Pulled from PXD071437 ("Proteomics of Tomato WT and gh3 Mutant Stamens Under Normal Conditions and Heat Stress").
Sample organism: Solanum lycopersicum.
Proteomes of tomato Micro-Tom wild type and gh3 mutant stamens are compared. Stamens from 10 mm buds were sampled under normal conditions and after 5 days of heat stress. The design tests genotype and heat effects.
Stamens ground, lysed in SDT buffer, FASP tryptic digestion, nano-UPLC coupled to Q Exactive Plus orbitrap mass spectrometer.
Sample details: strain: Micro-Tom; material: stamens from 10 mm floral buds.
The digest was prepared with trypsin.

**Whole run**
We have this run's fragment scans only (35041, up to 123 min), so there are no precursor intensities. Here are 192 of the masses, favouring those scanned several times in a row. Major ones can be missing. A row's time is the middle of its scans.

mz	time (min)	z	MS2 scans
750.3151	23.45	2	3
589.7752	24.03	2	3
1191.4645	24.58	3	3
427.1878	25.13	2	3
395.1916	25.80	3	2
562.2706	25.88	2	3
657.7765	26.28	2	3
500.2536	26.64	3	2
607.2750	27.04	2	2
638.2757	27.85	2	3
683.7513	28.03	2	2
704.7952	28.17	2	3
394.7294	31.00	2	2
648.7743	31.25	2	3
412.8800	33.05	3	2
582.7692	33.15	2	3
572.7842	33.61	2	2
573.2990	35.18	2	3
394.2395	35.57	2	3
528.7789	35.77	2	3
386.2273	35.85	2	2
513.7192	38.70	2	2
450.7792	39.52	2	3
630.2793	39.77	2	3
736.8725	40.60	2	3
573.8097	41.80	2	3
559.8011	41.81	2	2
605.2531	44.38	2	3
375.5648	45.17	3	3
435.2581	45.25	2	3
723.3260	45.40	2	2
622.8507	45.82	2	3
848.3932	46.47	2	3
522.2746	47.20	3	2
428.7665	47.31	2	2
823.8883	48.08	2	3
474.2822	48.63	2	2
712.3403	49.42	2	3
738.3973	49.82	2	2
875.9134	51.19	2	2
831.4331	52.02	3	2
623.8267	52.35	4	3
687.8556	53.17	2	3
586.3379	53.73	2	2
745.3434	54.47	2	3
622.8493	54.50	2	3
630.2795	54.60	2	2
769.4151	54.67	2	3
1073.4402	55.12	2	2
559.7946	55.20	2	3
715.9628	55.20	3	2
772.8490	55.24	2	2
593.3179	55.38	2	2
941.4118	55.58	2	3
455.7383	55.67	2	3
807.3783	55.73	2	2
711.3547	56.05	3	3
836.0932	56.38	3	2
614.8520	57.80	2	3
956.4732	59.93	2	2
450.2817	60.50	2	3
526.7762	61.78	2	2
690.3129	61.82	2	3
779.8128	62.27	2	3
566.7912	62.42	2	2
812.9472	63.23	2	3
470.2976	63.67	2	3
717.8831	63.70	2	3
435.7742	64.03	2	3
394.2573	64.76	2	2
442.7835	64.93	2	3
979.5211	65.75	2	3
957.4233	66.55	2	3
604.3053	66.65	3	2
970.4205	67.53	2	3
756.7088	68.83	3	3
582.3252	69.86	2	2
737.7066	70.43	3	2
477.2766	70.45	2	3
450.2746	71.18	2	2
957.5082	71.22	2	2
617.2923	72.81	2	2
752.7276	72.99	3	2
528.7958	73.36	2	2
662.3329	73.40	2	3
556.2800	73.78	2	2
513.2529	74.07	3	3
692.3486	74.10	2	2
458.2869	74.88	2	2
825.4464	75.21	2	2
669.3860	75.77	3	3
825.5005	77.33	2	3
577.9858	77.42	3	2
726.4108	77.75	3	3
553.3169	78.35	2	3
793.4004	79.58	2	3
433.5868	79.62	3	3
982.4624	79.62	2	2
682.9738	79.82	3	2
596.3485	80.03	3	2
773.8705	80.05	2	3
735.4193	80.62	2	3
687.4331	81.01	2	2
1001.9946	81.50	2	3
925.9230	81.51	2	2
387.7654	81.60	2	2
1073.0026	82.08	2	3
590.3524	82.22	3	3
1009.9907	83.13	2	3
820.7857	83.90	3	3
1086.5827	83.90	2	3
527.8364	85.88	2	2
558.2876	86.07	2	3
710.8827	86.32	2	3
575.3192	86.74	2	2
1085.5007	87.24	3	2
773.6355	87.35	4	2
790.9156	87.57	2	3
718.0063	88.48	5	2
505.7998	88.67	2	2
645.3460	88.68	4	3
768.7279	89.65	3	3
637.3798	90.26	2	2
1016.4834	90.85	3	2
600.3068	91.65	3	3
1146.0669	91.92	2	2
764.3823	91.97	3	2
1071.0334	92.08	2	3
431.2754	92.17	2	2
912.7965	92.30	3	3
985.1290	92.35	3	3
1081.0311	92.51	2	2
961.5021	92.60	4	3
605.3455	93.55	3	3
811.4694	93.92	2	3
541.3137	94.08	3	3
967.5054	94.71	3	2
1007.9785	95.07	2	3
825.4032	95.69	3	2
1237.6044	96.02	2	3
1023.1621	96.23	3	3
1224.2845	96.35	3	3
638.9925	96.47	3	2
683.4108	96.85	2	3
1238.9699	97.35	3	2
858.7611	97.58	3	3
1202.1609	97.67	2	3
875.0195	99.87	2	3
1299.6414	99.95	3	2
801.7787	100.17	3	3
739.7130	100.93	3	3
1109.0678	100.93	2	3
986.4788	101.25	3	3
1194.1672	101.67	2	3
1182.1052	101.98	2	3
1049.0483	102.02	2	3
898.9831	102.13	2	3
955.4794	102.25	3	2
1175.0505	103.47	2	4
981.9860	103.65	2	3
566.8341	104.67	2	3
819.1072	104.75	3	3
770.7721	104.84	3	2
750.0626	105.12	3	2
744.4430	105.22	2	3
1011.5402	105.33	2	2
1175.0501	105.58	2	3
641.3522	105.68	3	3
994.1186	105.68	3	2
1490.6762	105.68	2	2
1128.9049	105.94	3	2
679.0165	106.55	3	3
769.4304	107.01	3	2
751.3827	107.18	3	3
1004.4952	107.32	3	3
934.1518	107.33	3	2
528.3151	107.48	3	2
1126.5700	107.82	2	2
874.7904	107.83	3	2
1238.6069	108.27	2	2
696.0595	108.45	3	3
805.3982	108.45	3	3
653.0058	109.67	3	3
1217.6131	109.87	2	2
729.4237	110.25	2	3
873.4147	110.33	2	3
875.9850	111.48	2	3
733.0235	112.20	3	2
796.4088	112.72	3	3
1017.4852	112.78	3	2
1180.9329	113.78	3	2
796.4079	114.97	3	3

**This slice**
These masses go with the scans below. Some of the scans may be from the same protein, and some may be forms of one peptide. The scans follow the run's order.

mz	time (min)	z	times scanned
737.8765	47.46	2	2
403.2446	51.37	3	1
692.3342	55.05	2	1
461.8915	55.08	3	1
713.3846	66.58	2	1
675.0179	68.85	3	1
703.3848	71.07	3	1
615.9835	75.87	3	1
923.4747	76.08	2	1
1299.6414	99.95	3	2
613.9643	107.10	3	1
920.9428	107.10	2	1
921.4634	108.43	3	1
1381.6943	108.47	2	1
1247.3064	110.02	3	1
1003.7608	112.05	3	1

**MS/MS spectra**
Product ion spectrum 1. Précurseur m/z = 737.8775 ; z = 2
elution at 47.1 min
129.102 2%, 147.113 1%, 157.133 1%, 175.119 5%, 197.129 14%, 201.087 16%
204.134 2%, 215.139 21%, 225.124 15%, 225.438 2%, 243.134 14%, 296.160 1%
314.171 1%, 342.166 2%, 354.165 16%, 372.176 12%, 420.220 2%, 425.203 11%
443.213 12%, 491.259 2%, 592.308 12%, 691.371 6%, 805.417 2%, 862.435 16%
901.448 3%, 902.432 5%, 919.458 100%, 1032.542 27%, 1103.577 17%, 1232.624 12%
Peptide: EIEAIGGNVTASASR
Probability correct: 99%
From: Uncharacterized protein (LOC101262892, A0A3Q7J3G4)
Fragment ions: y1 175.119, int(EA) 201.087, a2 215.139, b2-H2O 225.124, b2 243.134, int(IEA-H2O) 296.160, int(IEA) 314.171, b3-H2O 354.165, b3 372.176, y4 420.220, b4-H2O 425.203, b4 443.213, y5 491.259, y6 592.308, y7 691.371, y8 805.417, y9 862.435, y10-H2O 901.448, y10-NH3 902.432, y10 919.458, y11 1032.542, y12 1103.577, y13 1232.624

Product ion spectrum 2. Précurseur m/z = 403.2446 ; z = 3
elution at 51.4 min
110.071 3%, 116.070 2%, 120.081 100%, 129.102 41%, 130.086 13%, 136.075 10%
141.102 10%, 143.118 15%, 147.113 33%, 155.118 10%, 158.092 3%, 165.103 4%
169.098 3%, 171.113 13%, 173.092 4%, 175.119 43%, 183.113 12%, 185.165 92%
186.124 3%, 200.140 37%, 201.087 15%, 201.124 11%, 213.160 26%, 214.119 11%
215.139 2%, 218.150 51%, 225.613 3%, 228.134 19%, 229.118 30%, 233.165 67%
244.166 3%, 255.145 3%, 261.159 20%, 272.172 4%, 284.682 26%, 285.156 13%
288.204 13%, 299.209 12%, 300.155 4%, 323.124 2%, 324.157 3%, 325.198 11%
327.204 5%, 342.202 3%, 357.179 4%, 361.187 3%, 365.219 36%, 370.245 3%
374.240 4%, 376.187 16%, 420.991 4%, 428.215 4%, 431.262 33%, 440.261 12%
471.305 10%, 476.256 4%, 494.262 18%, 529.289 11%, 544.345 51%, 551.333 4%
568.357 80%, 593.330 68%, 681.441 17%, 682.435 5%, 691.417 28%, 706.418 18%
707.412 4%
Peptide: NLEAVLPARPK
Probability correct: 99%
From: Uncharacterized protein (LOC101252869, A0A3Q7FZ14)
Fragment ions: y1-H2O 129.102, y1-NH3 130.086, y1 147.113, a2 200.140, b2 228.134, y2 244.166, y5(2+) 284.682, int(EAV) 300.155, int(PAR) 325.198, b3 357.179, b4 428.215, y4 471.305, y5-NH3 551.333, y5 568.357, y6 681.441
Looks chimeric with: IFIGGVAK (2+), giving y2 218.150, b2 261.159, y4 374.240, y5 431.262, y6 544.345, y7 691.417

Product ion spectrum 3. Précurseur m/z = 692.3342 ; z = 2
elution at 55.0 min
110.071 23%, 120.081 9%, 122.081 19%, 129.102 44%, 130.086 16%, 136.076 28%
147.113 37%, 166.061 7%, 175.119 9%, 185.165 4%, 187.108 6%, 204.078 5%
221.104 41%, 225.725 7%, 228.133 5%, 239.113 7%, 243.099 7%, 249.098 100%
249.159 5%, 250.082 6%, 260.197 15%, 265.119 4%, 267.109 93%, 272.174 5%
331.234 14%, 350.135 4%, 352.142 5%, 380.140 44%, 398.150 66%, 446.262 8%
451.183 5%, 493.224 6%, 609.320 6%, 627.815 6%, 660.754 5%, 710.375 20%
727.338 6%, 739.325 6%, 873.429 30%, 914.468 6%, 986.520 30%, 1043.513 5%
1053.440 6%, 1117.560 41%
Peptide: EHMIYTYDALK
Probability correct: 99%
From: Uncharacterized protein (LOC101262892, A0A3Q7J3G4)
Fragment ions: imm(H) 110.071, y1-H2O 129.102, y1-NH3 130.086, imm(Y) 136.076, y1 147.113, a2 239.113, b2-H2O 249.098, y2 260.197, int(YT) 265.119, b2 267.109, y3 331.234, int(YDA) 350.135, b3-H2O 380.140, b3 398.150, y4 446.262, int(TYDA) 451.183, b4-H2O 493.224, y5 609.320, y10(2+) 627.815, y6 710.375, y7 873.429, y8 986.520, b8 1053.440, y9 1117.560

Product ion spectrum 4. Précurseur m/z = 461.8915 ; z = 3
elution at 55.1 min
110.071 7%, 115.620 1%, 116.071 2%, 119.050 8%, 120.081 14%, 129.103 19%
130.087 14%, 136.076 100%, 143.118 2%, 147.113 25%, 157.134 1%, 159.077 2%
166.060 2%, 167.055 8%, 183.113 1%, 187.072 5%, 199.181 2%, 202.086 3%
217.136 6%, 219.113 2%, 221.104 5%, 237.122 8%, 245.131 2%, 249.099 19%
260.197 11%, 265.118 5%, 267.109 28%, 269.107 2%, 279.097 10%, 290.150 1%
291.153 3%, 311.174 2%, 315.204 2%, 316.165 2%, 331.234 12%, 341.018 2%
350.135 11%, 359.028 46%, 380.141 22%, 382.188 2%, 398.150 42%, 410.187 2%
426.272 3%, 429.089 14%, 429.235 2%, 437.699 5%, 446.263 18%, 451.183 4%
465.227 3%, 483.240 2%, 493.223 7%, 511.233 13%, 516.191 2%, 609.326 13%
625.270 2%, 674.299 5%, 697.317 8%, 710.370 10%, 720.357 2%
The same neutral mass as scan 3, in a different charge state and at about the same time. The peaks in common include scan 3's b2, b3, y1, y2, y3, y4, y5 and y6.
Peptide: EHMIYTYDALK
Probability correct: 99%
From: Uncharacterized protein (LOC101262892, A0A3Q7J3G4)
Fragment ions: imm(H) 110.071, y1-H2O 129.103, y1-NH3 130.087, imm(Y) 136.076, y1 147.113, int(DA-CO) 159.077, int(DA) 187.072, int(MI-CO) 217.136, int(YT-CO) 237.122, int(MI) 245.131, b2-H2O 249.099, y2 260.197, int(YT) 265.118, b2 267.109, int(HM) 269.107, int(YD) 279.097, y3 331.234, int(YDA) 350.135, b3-H2O 380.141, int(HMI) 382.188, b3 398.150, y4-NH3 429.235, y4 446.263, int(TYDA) 451.183, a4 483.240, b4-H2O 493.223, b4 511.233, y5 609.326, b5 674.299, y6 710.370

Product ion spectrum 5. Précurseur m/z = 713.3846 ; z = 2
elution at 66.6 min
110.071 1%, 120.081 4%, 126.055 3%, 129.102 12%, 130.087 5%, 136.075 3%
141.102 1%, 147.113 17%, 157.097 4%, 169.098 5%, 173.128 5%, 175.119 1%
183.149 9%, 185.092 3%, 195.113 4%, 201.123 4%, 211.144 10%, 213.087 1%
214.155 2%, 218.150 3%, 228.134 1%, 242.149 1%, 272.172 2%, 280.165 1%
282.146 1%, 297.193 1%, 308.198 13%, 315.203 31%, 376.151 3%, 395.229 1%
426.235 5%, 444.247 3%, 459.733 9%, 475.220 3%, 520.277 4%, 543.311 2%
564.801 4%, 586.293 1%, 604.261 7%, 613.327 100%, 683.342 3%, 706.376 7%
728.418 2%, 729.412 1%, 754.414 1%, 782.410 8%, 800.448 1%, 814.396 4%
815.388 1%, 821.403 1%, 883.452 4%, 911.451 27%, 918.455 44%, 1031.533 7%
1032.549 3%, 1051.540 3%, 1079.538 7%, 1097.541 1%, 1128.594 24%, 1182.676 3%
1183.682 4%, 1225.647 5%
Peptide: LSPPLPDYVEPAK
Probability correct: 99%
From: Uncharacterized protein (LOC101262892, A0A3Q7J3G4)
Fragment ions: y1-H2O 129.102, y1-NH3 130.087, imm(Y) 136.075, int(PA-CO) 141.102, y1 147.113, int(SP-CO) 157.097, int(PA) 169.098, a2 173.128, int(PL-CO) 183.149, int(SP) 185.092, int(PP) 195.113, b2 201.123, int(PL) 211.144, int(PD) 213.087, y2 218.150, b3-H2O 280.165, int(SPP) 282.146, y3-H2O 297.193, int(PPL) 308.198, y3 315.203, int(PDY) 376.151, b4 395.229, y4-H2O 426.235, y4 444.247, y8(2+) 459.733, int(PDYV) 475.220, int(PPLPD) 520.277, y5 543.311, y10(2+) 564.801, int(PDYVE) 604.261, y11(2+) 613.327, int(PPLPDY) 683.342, y6 706.376, y7 821.403, b8 883.452, y8 918.455, y9 1031.533, y10 1128.594, y11 1225.647

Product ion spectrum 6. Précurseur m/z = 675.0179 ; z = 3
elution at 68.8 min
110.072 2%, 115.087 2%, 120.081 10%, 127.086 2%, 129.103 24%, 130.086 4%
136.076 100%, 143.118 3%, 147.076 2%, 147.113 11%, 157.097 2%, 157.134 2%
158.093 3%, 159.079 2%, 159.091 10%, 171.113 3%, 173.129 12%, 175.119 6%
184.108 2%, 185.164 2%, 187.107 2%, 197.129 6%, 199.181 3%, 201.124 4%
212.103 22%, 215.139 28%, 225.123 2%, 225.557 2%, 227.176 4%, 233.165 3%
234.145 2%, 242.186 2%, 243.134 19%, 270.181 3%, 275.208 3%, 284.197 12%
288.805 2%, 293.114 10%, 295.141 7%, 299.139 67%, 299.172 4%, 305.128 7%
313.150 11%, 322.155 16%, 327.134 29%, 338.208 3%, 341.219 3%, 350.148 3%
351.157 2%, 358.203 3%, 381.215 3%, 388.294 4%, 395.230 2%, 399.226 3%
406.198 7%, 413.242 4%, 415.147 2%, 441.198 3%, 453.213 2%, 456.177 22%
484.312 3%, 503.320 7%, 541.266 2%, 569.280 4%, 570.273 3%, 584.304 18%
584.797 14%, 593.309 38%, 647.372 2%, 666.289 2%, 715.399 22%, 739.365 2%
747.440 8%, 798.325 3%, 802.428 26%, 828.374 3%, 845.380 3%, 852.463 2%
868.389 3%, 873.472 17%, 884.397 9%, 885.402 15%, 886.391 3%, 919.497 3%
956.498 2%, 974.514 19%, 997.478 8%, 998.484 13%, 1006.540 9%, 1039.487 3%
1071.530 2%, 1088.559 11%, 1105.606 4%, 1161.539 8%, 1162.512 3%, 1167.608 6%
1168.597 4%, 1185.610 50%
Peptide: YYEILGVPNTASPDDLKK
Probability correct: 99%
From: Uncharacterized protein (LOC101252869, A0A3Q7FZ14)
Fragment ions: y1-H2O 129.103, y1-NH3 130.086, imm(Y) 136.076, int(LG-CO) 143.118, y1 147.113, int(GV) 157.097, int(LG) 171.113, int(PN-CO) 184.108, int(VP) 197.129, int(IL-CO) 199.181, int(PN) 212.103, int(EI-CO) 215.139, int(EI-H2O) 225.123, int(IL) 227.176, int(LK) 242.186, int(EI) 243.134, int(LGV) 270.181, y2 275.208, int(ILG) 284.197, int(YE) 293.114, int(PNT-H2O) 295.141, a2 299.139, int(PNT) 313.150, b2 327.134, y6(2+) 358.203, y3 388.294, int(YEI) 406.198, int(EILG) 413.242, int(SPDD) 415.147, int(PDDL) 441.198, b3 456.177, y4 503.320, y11-H2O(2+) 584.304, y11-NH3(2+) 584.797, y11(2+) 593.309, y6 715.399, b6 739.365, y7 802.428, y8 873.472, y9-H2O 956.498, y9 974.514, y10-NH3 1071.530, y10 1088.559, y11-H2O 1167.608, y11 1185.610

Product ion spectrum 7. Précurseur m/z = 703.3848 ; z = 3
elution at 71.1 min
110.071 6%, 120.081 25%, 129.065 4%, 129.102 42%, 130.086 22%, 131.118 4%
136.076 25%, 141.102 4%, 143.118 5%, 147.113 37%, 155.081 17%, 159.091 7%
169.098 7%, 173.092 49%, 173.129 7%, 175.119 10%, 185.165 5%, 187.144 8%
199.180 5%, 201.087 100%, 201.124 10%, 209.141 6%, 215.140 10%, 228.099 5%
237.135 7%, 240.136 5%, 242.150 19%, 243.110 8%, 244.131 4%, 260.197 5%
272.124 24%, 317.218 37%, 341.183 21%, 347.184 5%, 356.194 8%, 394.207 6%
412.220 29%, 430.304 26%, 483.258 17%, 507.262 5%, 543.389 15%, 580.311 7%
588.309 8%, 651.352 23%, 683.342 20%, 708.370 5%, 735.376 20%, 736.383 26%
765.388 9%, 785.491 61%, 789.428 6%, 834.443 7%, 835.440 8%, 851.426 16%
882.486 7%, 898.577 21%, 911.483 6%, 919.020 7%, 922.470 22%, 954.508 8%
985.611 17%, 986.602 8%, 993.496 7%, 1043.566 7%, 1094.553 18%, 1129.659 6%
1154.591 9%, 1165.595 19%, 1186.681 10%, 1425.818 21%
Peptide: AEAPDKAPAAGGSSINQILGIK
Probability correct: 99%
From: Chlorophyll synthase, chloroplastic (LOC101246752, A0A3Q7I124)
Fragment ions: int(AG) 129.065, y1-H2O 129.102, y1-NH3 130.086, int(AP-CO) 141.102, y1 147.113, int(AP) 169.098, a2 173.092, int(SI-CO) 173.129, b2 201.087, int(SI) 201.124, int(APA) 240.136, int(QI) 242.150, int(NQ) 243.110, a3 244.131, y2 260.197, b3 272.124, y3 317.218, int(PDK) 341.183, int(INQ) 356.194, int(APDK) 412.220, y4 430.304, y5 543.389, int(PDKAPA) 580.311, b7 683.342, y7 785.491, b9 851.426, y8 898.577, y19(2+) 919.020, b10 922.470, y9 985.611, y11 1129.659, y12 1186.681, y15 1425.818

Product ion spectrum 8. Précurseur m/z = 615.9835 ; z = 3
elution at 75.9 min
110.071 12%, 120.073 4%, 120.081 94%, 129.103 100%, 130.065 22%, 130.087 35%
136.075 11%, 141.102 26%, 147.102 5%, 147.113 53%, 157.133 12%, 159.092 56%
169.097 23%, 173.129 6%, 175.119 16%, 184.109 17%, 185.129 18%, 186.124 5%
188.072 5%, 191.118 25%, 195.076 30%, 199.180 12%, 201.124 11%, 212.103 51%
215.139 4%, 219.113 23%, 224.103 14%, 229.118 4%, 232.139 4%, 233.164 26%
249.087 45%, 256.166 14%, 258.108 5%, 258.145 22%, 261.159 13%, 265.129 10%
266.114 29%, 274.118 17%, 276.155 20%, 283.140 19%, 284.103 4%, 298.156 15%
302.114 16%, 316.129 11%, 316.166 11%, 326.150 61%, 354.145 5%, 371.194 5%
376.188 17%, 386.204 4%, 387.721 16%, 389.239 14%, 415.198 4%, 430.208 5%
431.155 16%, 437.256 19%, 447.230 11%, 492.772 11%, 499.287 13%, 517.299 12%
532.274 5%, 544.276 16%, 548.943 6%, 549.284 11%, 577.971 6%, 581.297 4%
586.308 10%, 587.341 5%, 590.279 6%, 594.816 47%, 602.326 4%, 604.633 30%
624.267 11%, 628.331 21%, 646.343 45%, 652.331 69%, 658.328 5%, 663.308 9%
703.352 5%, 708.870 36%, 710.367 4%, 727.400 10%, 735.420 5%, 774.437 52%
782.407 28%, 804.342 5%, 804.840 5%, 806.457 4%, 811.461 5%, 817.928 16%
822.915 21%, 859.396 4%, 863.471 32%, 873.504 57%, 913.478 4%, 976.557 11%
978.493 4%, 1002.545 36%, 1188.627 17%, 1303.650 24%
Peptide: NPAFLDWEVKEQLEK
Probability correct: 99%
From: Uncharacterized protein (LOC101262892, A0A3Q7J3G4)
Fragment ions: imm(F) 120.081, y1-H2O 129.103, y1-NH3 130.087, int(PA-CO) 141.102, y1 147.113, imm(W) 159.092, int(PA) 169.097, a2 184.109, int(AF-CO) 191.118, b2-NH3 195.076, int(LD-CO) 201.124, b2 212.103, int(AF) 219.113, int(LD) 229.118, int(FL-CO) 233.164, int(EQ) 258.108, y2-H2O 258.145, int(FL) 261.159, b3-H2O 265.129, b3-NH3 266.114, int(DW-CO) 274.118, y2 276.155, b3 283.140, int(DW) 302.114, int(WE) 316.129, int(PAF) 316.166, int(EQL) 371.194, int(FLD) 376.188, int(KEQ) 386.204, y6(2+) 387.721, y3 389.239, int(LDW) 415.198, b4 430.208, int(DWE) 431.155, y7(2+) 437.256, y8-H2O(2+) 492.772, y4-H2O 499.287, y4 517.299, int(PAFLD) 544.276, y14(3+) 577.971, y9-NH3(2+) 586.308, y9(2+) 594.816, y5-H2O 628.331, y5 646.343, y10(2+) 652.331, y11(2+) 708.870, y6 774.437, y12(2+) 782.407, y13(2+) 817.928, y7 873.504, y8 1002.545, y9 1188.627, y10 1303.650

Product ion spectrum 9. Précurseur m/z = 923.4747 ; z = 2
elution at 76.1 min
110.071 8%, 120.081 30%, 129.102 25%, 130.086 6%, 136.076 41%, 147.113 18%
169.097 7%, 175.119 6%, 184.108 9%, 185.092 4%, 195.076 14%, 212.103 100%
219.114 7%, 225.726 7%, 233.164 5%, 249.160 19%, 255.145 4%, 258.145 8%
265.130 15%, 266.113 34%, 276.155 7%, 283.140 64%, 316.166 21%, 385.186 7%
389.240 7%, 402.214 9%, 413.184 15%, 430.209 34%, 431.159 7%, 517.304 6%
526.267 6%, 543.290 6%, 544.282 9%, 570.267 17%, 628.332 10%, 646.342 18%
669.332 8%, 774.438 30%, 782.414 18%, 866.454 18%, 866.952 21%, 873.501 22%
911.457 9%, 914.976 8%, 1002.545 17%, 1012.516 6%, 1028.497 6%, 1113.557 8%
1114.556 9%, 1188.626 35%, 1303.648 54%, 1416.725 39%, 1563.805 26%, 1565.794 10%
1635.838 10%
Same neutral mass as scan 8, at another charge and at about the same time. Shared peaks include scan 8's y4, y5, y6, y7, y8, y9, y10 and y12(2+).
Peptide: NPAFLDWEVKEQLEK
Probability correct: 99%
From: Uncharacterized protein (LOC101262892, A0A3Q7J3G4)
Fragment ions: imm(F) 120.081, y1-H2O 129.102, y1-NH3 130.086, y1 147.113, int(PA) 169.097, a2 184.108, b2-NH3 195.076, b2 212.103, int(AF) 219.114, a3 255.145, y2-H2O 258.145, b3-H2O 265.130, b3-NH3 266.113, y2 276.155, b3 283.140, int(PAF) 316.166, y3 389.240, a4 402.214, b4-NH3 413.184, b4 430.209, int(DWE) 431.159, y4 517.304, b5-NH3 526.267, b5 543.290, y5-H2O 628.332, y5 646.342, y6 774.438, y12(2+) 782.414, y14(2+) 866.454, y14(2+) iso1 866.952, y7 873.501, y8 1002.545, y9 1188.626, y10 1303.648, y11 1416.725, y12 1563.805

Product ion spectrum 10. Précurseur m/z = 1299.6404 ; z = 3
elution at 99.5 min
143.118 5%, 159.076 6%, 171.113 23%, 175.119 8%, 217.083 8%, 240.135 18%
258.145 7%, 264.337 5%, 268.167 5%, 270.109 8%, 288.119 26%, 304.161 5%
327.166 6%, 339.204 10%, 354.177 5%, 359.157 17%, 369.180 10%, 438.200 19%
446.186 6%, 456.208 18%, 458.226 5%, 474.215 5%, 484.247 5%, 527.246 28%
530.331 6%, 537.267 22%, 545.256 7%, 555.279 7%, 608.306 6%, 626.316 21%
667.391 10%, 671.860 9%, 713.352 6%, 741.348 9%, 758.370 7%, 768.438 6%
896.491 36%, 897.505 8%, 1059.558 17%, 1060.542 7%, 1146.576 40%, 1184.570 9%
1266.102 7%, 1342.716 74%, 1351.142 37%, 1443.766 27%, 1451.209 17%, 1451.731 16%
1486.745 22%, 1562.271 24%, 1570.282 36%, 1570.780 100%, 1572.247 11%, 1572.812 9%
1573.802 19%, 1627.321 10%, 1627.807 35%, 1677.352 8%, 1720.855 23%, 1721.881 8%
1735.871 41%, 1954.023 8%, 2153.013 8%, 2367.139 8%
Peptide: VASEASVNPAASIGLYVDC(+57.02)GSIYETPVSYGATHLLER
Probability correct: 99%
From: Uncharacterized protein (LOC101262892, A0A3Q7J3G4)
Fragment ions: a2 143.118, int(AS) 159.076, b2 171.113, y1 175.119, int(SE) 217.083, b3-H2O 240.135, b3 258.145, int(ASE-H2O) 270.109, int(ASE) 288.119, y2 304.161, int(PAAS) 327.166, int(NPAA) 354.177, int(ASEA) 359.157, b4-H2O 369.180, b5 458.226, b6-H2O 527.246, y4 530.331, b6 545.256, b7-H2O 626.316, y5 667.391, y12(2+) 671.860, b8-NH3 741.348, b8 758.370, y6 768.438, y8 896.491, y9 1059.558, y12 1342.716, y13 1443.766, y29(2+) 1570.282, y29(2+) iso1 1570.780, y14 1572.812, y30(2+) 1627.321, y15 1735.871, y19 2153.013, y21 2367.139

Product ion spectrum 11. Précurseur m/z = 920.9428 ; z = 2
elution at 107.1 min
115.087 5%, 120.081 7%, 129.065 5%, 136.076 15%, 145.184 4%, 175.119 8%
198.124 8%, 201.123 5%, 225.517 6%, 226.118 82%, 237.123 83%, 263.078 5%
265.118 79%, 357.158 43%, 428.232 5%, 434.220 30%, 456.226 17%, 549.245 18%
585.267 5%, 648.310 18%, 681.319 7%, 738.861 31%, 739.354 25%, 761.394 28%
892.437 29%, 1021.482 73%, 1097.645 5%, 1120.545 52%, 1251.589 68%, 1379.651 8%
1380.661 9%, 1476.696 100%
Peptide: TYVPQMVEMLVDC(+57.02)VR isolated at M+1
Probability correct: 99%
From: Uncharacterized protein (LOC101262892, A0A3Q7J3G4)
Fragment ions: imm(Y) 136.076, y1 175.119, int(PQ-CO) 198.124, int(PQ) 226.118, a2 237.123, b2 265.118, int(PQM) 357.158, y3 434.220, int(VPQM) 456.226, y4 549.245, int(PQMVE) 585.267, y5 648.310, y11-H2O(2+) 681.319, y12(2+) 738.861, y6 761.394, y7 892.437, y8 1021.482, y9 1120.545, y10 1251.589, y11 1379.651, y11 iso1 1380.661, y12 1476.696

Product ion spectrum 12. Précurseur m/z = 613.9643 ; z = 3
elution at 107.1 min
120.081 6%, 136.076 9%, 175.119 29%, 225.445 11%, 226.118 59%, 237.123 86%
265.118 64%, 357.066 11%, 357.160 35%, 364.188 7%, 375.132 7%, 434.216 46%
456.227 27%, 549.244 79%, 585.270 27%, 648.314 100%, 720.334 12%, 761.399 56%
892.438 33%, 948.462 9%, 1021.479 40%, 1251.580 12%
Peptide: TYVPQMVEMLVDC(+57.02)VR
Probability correct: 99%
From: Uncharacterized protein (LOC101262892, A0A3Q7J3G4)
Fragment ions: imm(Y) 136.076, y1 175.119, int(PQ) 226.118, a2 237.123, b2 265.118, int(PQM) 357.160, b3 364.188, int(VDC(+57.02)) 375.132, y3 434.216, int(VPQM) 456.227, y4 549.244, int(PQMVE) 585.270, y5 648.314, b6 720.334, y6 761.399, y7 892.438, y8 1021.479, y10 1251.580

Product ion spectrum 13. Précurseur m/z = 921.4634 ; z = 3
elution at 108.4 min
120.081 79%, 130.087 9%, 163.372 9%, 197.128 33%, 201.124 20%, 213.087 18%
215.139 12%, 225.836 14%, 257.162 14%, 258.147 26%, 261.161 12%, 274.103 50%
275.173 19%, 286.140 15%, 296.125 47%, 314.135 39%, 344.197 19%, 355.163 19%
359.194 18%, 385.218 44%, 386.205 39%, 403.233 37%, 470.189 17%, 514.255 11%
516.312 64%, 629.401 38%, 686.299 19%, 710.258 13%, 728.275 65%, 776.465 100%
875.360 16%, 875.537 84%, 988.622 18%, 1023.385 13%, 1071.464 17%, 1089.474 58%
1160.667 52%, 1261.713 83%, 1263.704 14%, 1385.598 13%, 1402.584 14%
Peptide: ITFPGEADEEPDTVTGDIVFILQQK
Probability correct: 99%
From: Uncharacterized protein (LOC101252869, A0A3Q7FZ14)
Fragment ions: imm(F) 120.081, y1-NH3 130.087, b2-H2O 197.128, int(TV) 201.124, int(PD) 213.087, b2 215.139, y2-H2O 257.162, y2-NH3 258.147, int(FI) 261.161, int(TGD) 274.103, y2 275.173, int(GDI) 286.140, int(PDT-H2O) 296.125, int(PDT) 314.135, b3-H2O 344.197, int(PGEA) 355.163, int(TVTG) 359.194, y3-H2O 385.218, y3-NH3 386.205, y3 403.233, int(PGEAD) 470.189, y4 516.312, y5 629.401, y6 776.465, y7 875.537, y8 988.622, b10-H2O 1071.464, b10 1089.474, y10 1160.667, y11 1261.713, b13 1402.584

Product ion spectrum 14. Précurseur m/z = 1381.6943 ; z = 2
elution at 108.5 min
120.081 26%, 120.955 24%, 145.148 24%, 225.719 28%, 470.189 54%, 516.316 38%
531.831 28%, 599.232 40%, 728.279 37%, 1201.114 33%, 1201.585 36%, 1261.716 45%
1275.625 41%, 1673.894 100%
Peptide: ITFPGEADEEPDTVTGDIVFILQQK
Probability correct: 60%
Other contenders: other [40%]
From: Uncharacterized protein (LOC101252869, A0A3Q7FZ14), if the peptide is right
Fragment ions: imm(F) 120.081, int(PGEAD) 470.189, y4 516.316, int(PGEADE) 599.232, y22(2+) 1201.114, y11 1261.716, y15 1673.894

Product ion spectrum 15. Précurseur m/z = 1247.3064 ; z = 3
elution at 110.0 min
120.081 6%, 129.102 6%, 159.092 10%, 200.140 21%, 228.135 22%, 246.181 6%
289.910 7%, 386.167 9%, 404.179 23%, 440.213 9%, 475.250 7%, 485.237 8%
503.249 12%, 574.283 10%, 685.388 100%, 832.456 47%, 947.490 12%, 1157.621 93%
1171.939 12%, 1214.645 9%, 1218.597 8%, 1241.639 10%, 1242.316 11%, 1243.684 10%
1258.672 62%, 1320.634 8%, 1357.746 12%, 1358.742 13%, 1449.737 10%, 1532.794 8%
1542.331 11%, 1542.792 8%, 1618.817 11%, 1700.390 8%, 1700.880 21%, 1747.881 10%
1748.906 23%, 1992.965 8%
Peptide: SSSAAVATKPSGGLFSWITGDTSSSVTPLDFPLNDVK
Probability correct: 90%
From: Uncharacterized protein (LOC101262892, A0A3Q7J3G4)
Fragment ions: imm(F) 120.081, y1-H2O 129.102, imm(W) 159.092, int(LN-CO) 200.140, int(LN) 228.135, y2 246.181, b5-H2O 386.167, b5 404.179, int(PLND) 440.213, y4 475.250, b6-H2O 485.237, b6 503.249, b7 574.283, y6 685.388, y7 832.456, y8 947.490, y10 1157.621, b14 1214.645, p-NH3(3+) 1241.639, y11 1258.672, y12 1357.746, y12 iso1 1358.742, y15 1618.817, b18 1747.881, y19 1992.965

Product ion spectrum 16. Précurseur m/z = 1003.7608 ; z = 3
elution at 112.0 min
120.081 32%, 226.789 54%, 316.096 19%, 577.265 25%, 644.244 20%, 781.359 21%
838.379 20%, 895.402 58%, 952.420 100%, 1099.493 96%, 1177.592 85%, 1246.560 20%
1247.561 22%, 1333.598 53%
Peptide: EGM(+15.99)GGGGGGHDPFDIFQSFFGGGGFGGGGSSR isolated at M+1
Probability correct: 90%
From: Uncharacterized protein (LOC101252869, A0A3Q7FZ14)
Fragment ions: imm(F) 120.081, b3-H2O 316.096, y7 577.265, b14(2+) 644.244, y9 781.359, y10 838.379, y11 895.402, y12 952.420, y13 1099.493, y14 1246.560, y14 iso1 1247.561, y15 1333.598

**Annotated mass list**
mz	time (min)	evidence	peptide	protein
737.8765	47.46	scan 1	EIEAIGGNVTASASR	Uncharacterized protein (A0A3Q7J3G4)
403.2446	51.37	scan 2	NLEAVLPARPK	Uncharacterized protein (A0A3Q7FZ14)
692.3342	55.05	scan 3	EHMIYTYDALK	Uncharacterized protein (A0A3Q7J3G4)
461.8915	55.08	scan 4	EHMIYTYDALK	Uncharacterized protein (A0A3Q7J3G4)
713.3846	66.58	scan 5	LSPPLPDYVEPAK	Uncharacterized protein (A0A3Q7J3G4)
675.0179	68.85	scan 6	YYEILGVPNTASPDDLKK	Uncharacterized protein (A0A3Q7FZ14)
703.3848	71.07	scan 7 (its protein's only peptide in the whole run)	AEAPDKAPAAGGSSINQILGIK	Chlorophyll synthase, chloroplastic (A0A3Q7I124) (rests on one peptide)
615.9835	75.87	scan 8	NPAFLDWEVKEQLEK	Uncharacterized protein (A0A3Q7J3G4)
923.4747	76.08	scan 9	NPAFLDWEVKEQLEK	Uncharacterized protein (A0A3Q7J3G4)
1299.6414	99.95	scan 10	VASEASVNPAASIGLYVDC(+57.02)GSIYETPVSYGATHLLER	Uncharacterized protein (A0A3Q7J3G4)
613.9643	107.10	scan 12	TYVPQMVEMLVDC(+57.02)VR	Uncharacterized protein (A0A3Q7J3G4)
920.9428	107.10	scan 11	TYVPQMVEMLVDC(+57.02)VR isolated at M+1	Uncharacterized protein (A0A3Q7J3G4)
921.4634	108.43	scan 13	ITFPGEADEEPDTVTGDIVFILQQK	Uncharacterized protein (A0A3Q7FZ14)
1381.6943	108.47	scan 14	ITFPGEADEEPDTVTGDIVFILQQK (uncertain)	Uncharacterized protein (A0A3Q7FZ14), if the peptide is right
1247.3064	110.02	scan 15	SSSAAVATKPSGGLFSWITGDTSSSVTPLDFPLNDVK	Uncharacterized protein (A0A3Q7J3G4)
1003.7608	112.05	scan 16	EGM(+15.99)GGGGGGHDPFDIFQSFFGGGGFGGGGSSR isolated at M+1	Uncharacterized protein (A0A3Q7FZ14)

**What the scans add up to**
- Scans 1, 3, 4, 5, 8, 9, 10, 11, 12 and 15: 7 peptides of Uncharacterized protein (LOC101262892, A0A3Q7J3G4). These scans cover residues 25-74, 86-122 and 139-194 of its 504 residues.
- Scans 2, 6, 13 and 16: 4 peptides of Uncharacterized protein (LOC101252869, A0A3Q7FZ14). These scans cover residues 14-31, 80-111, 235-259 and 352-362 of its 418 residues. Scan 14 may belong here too.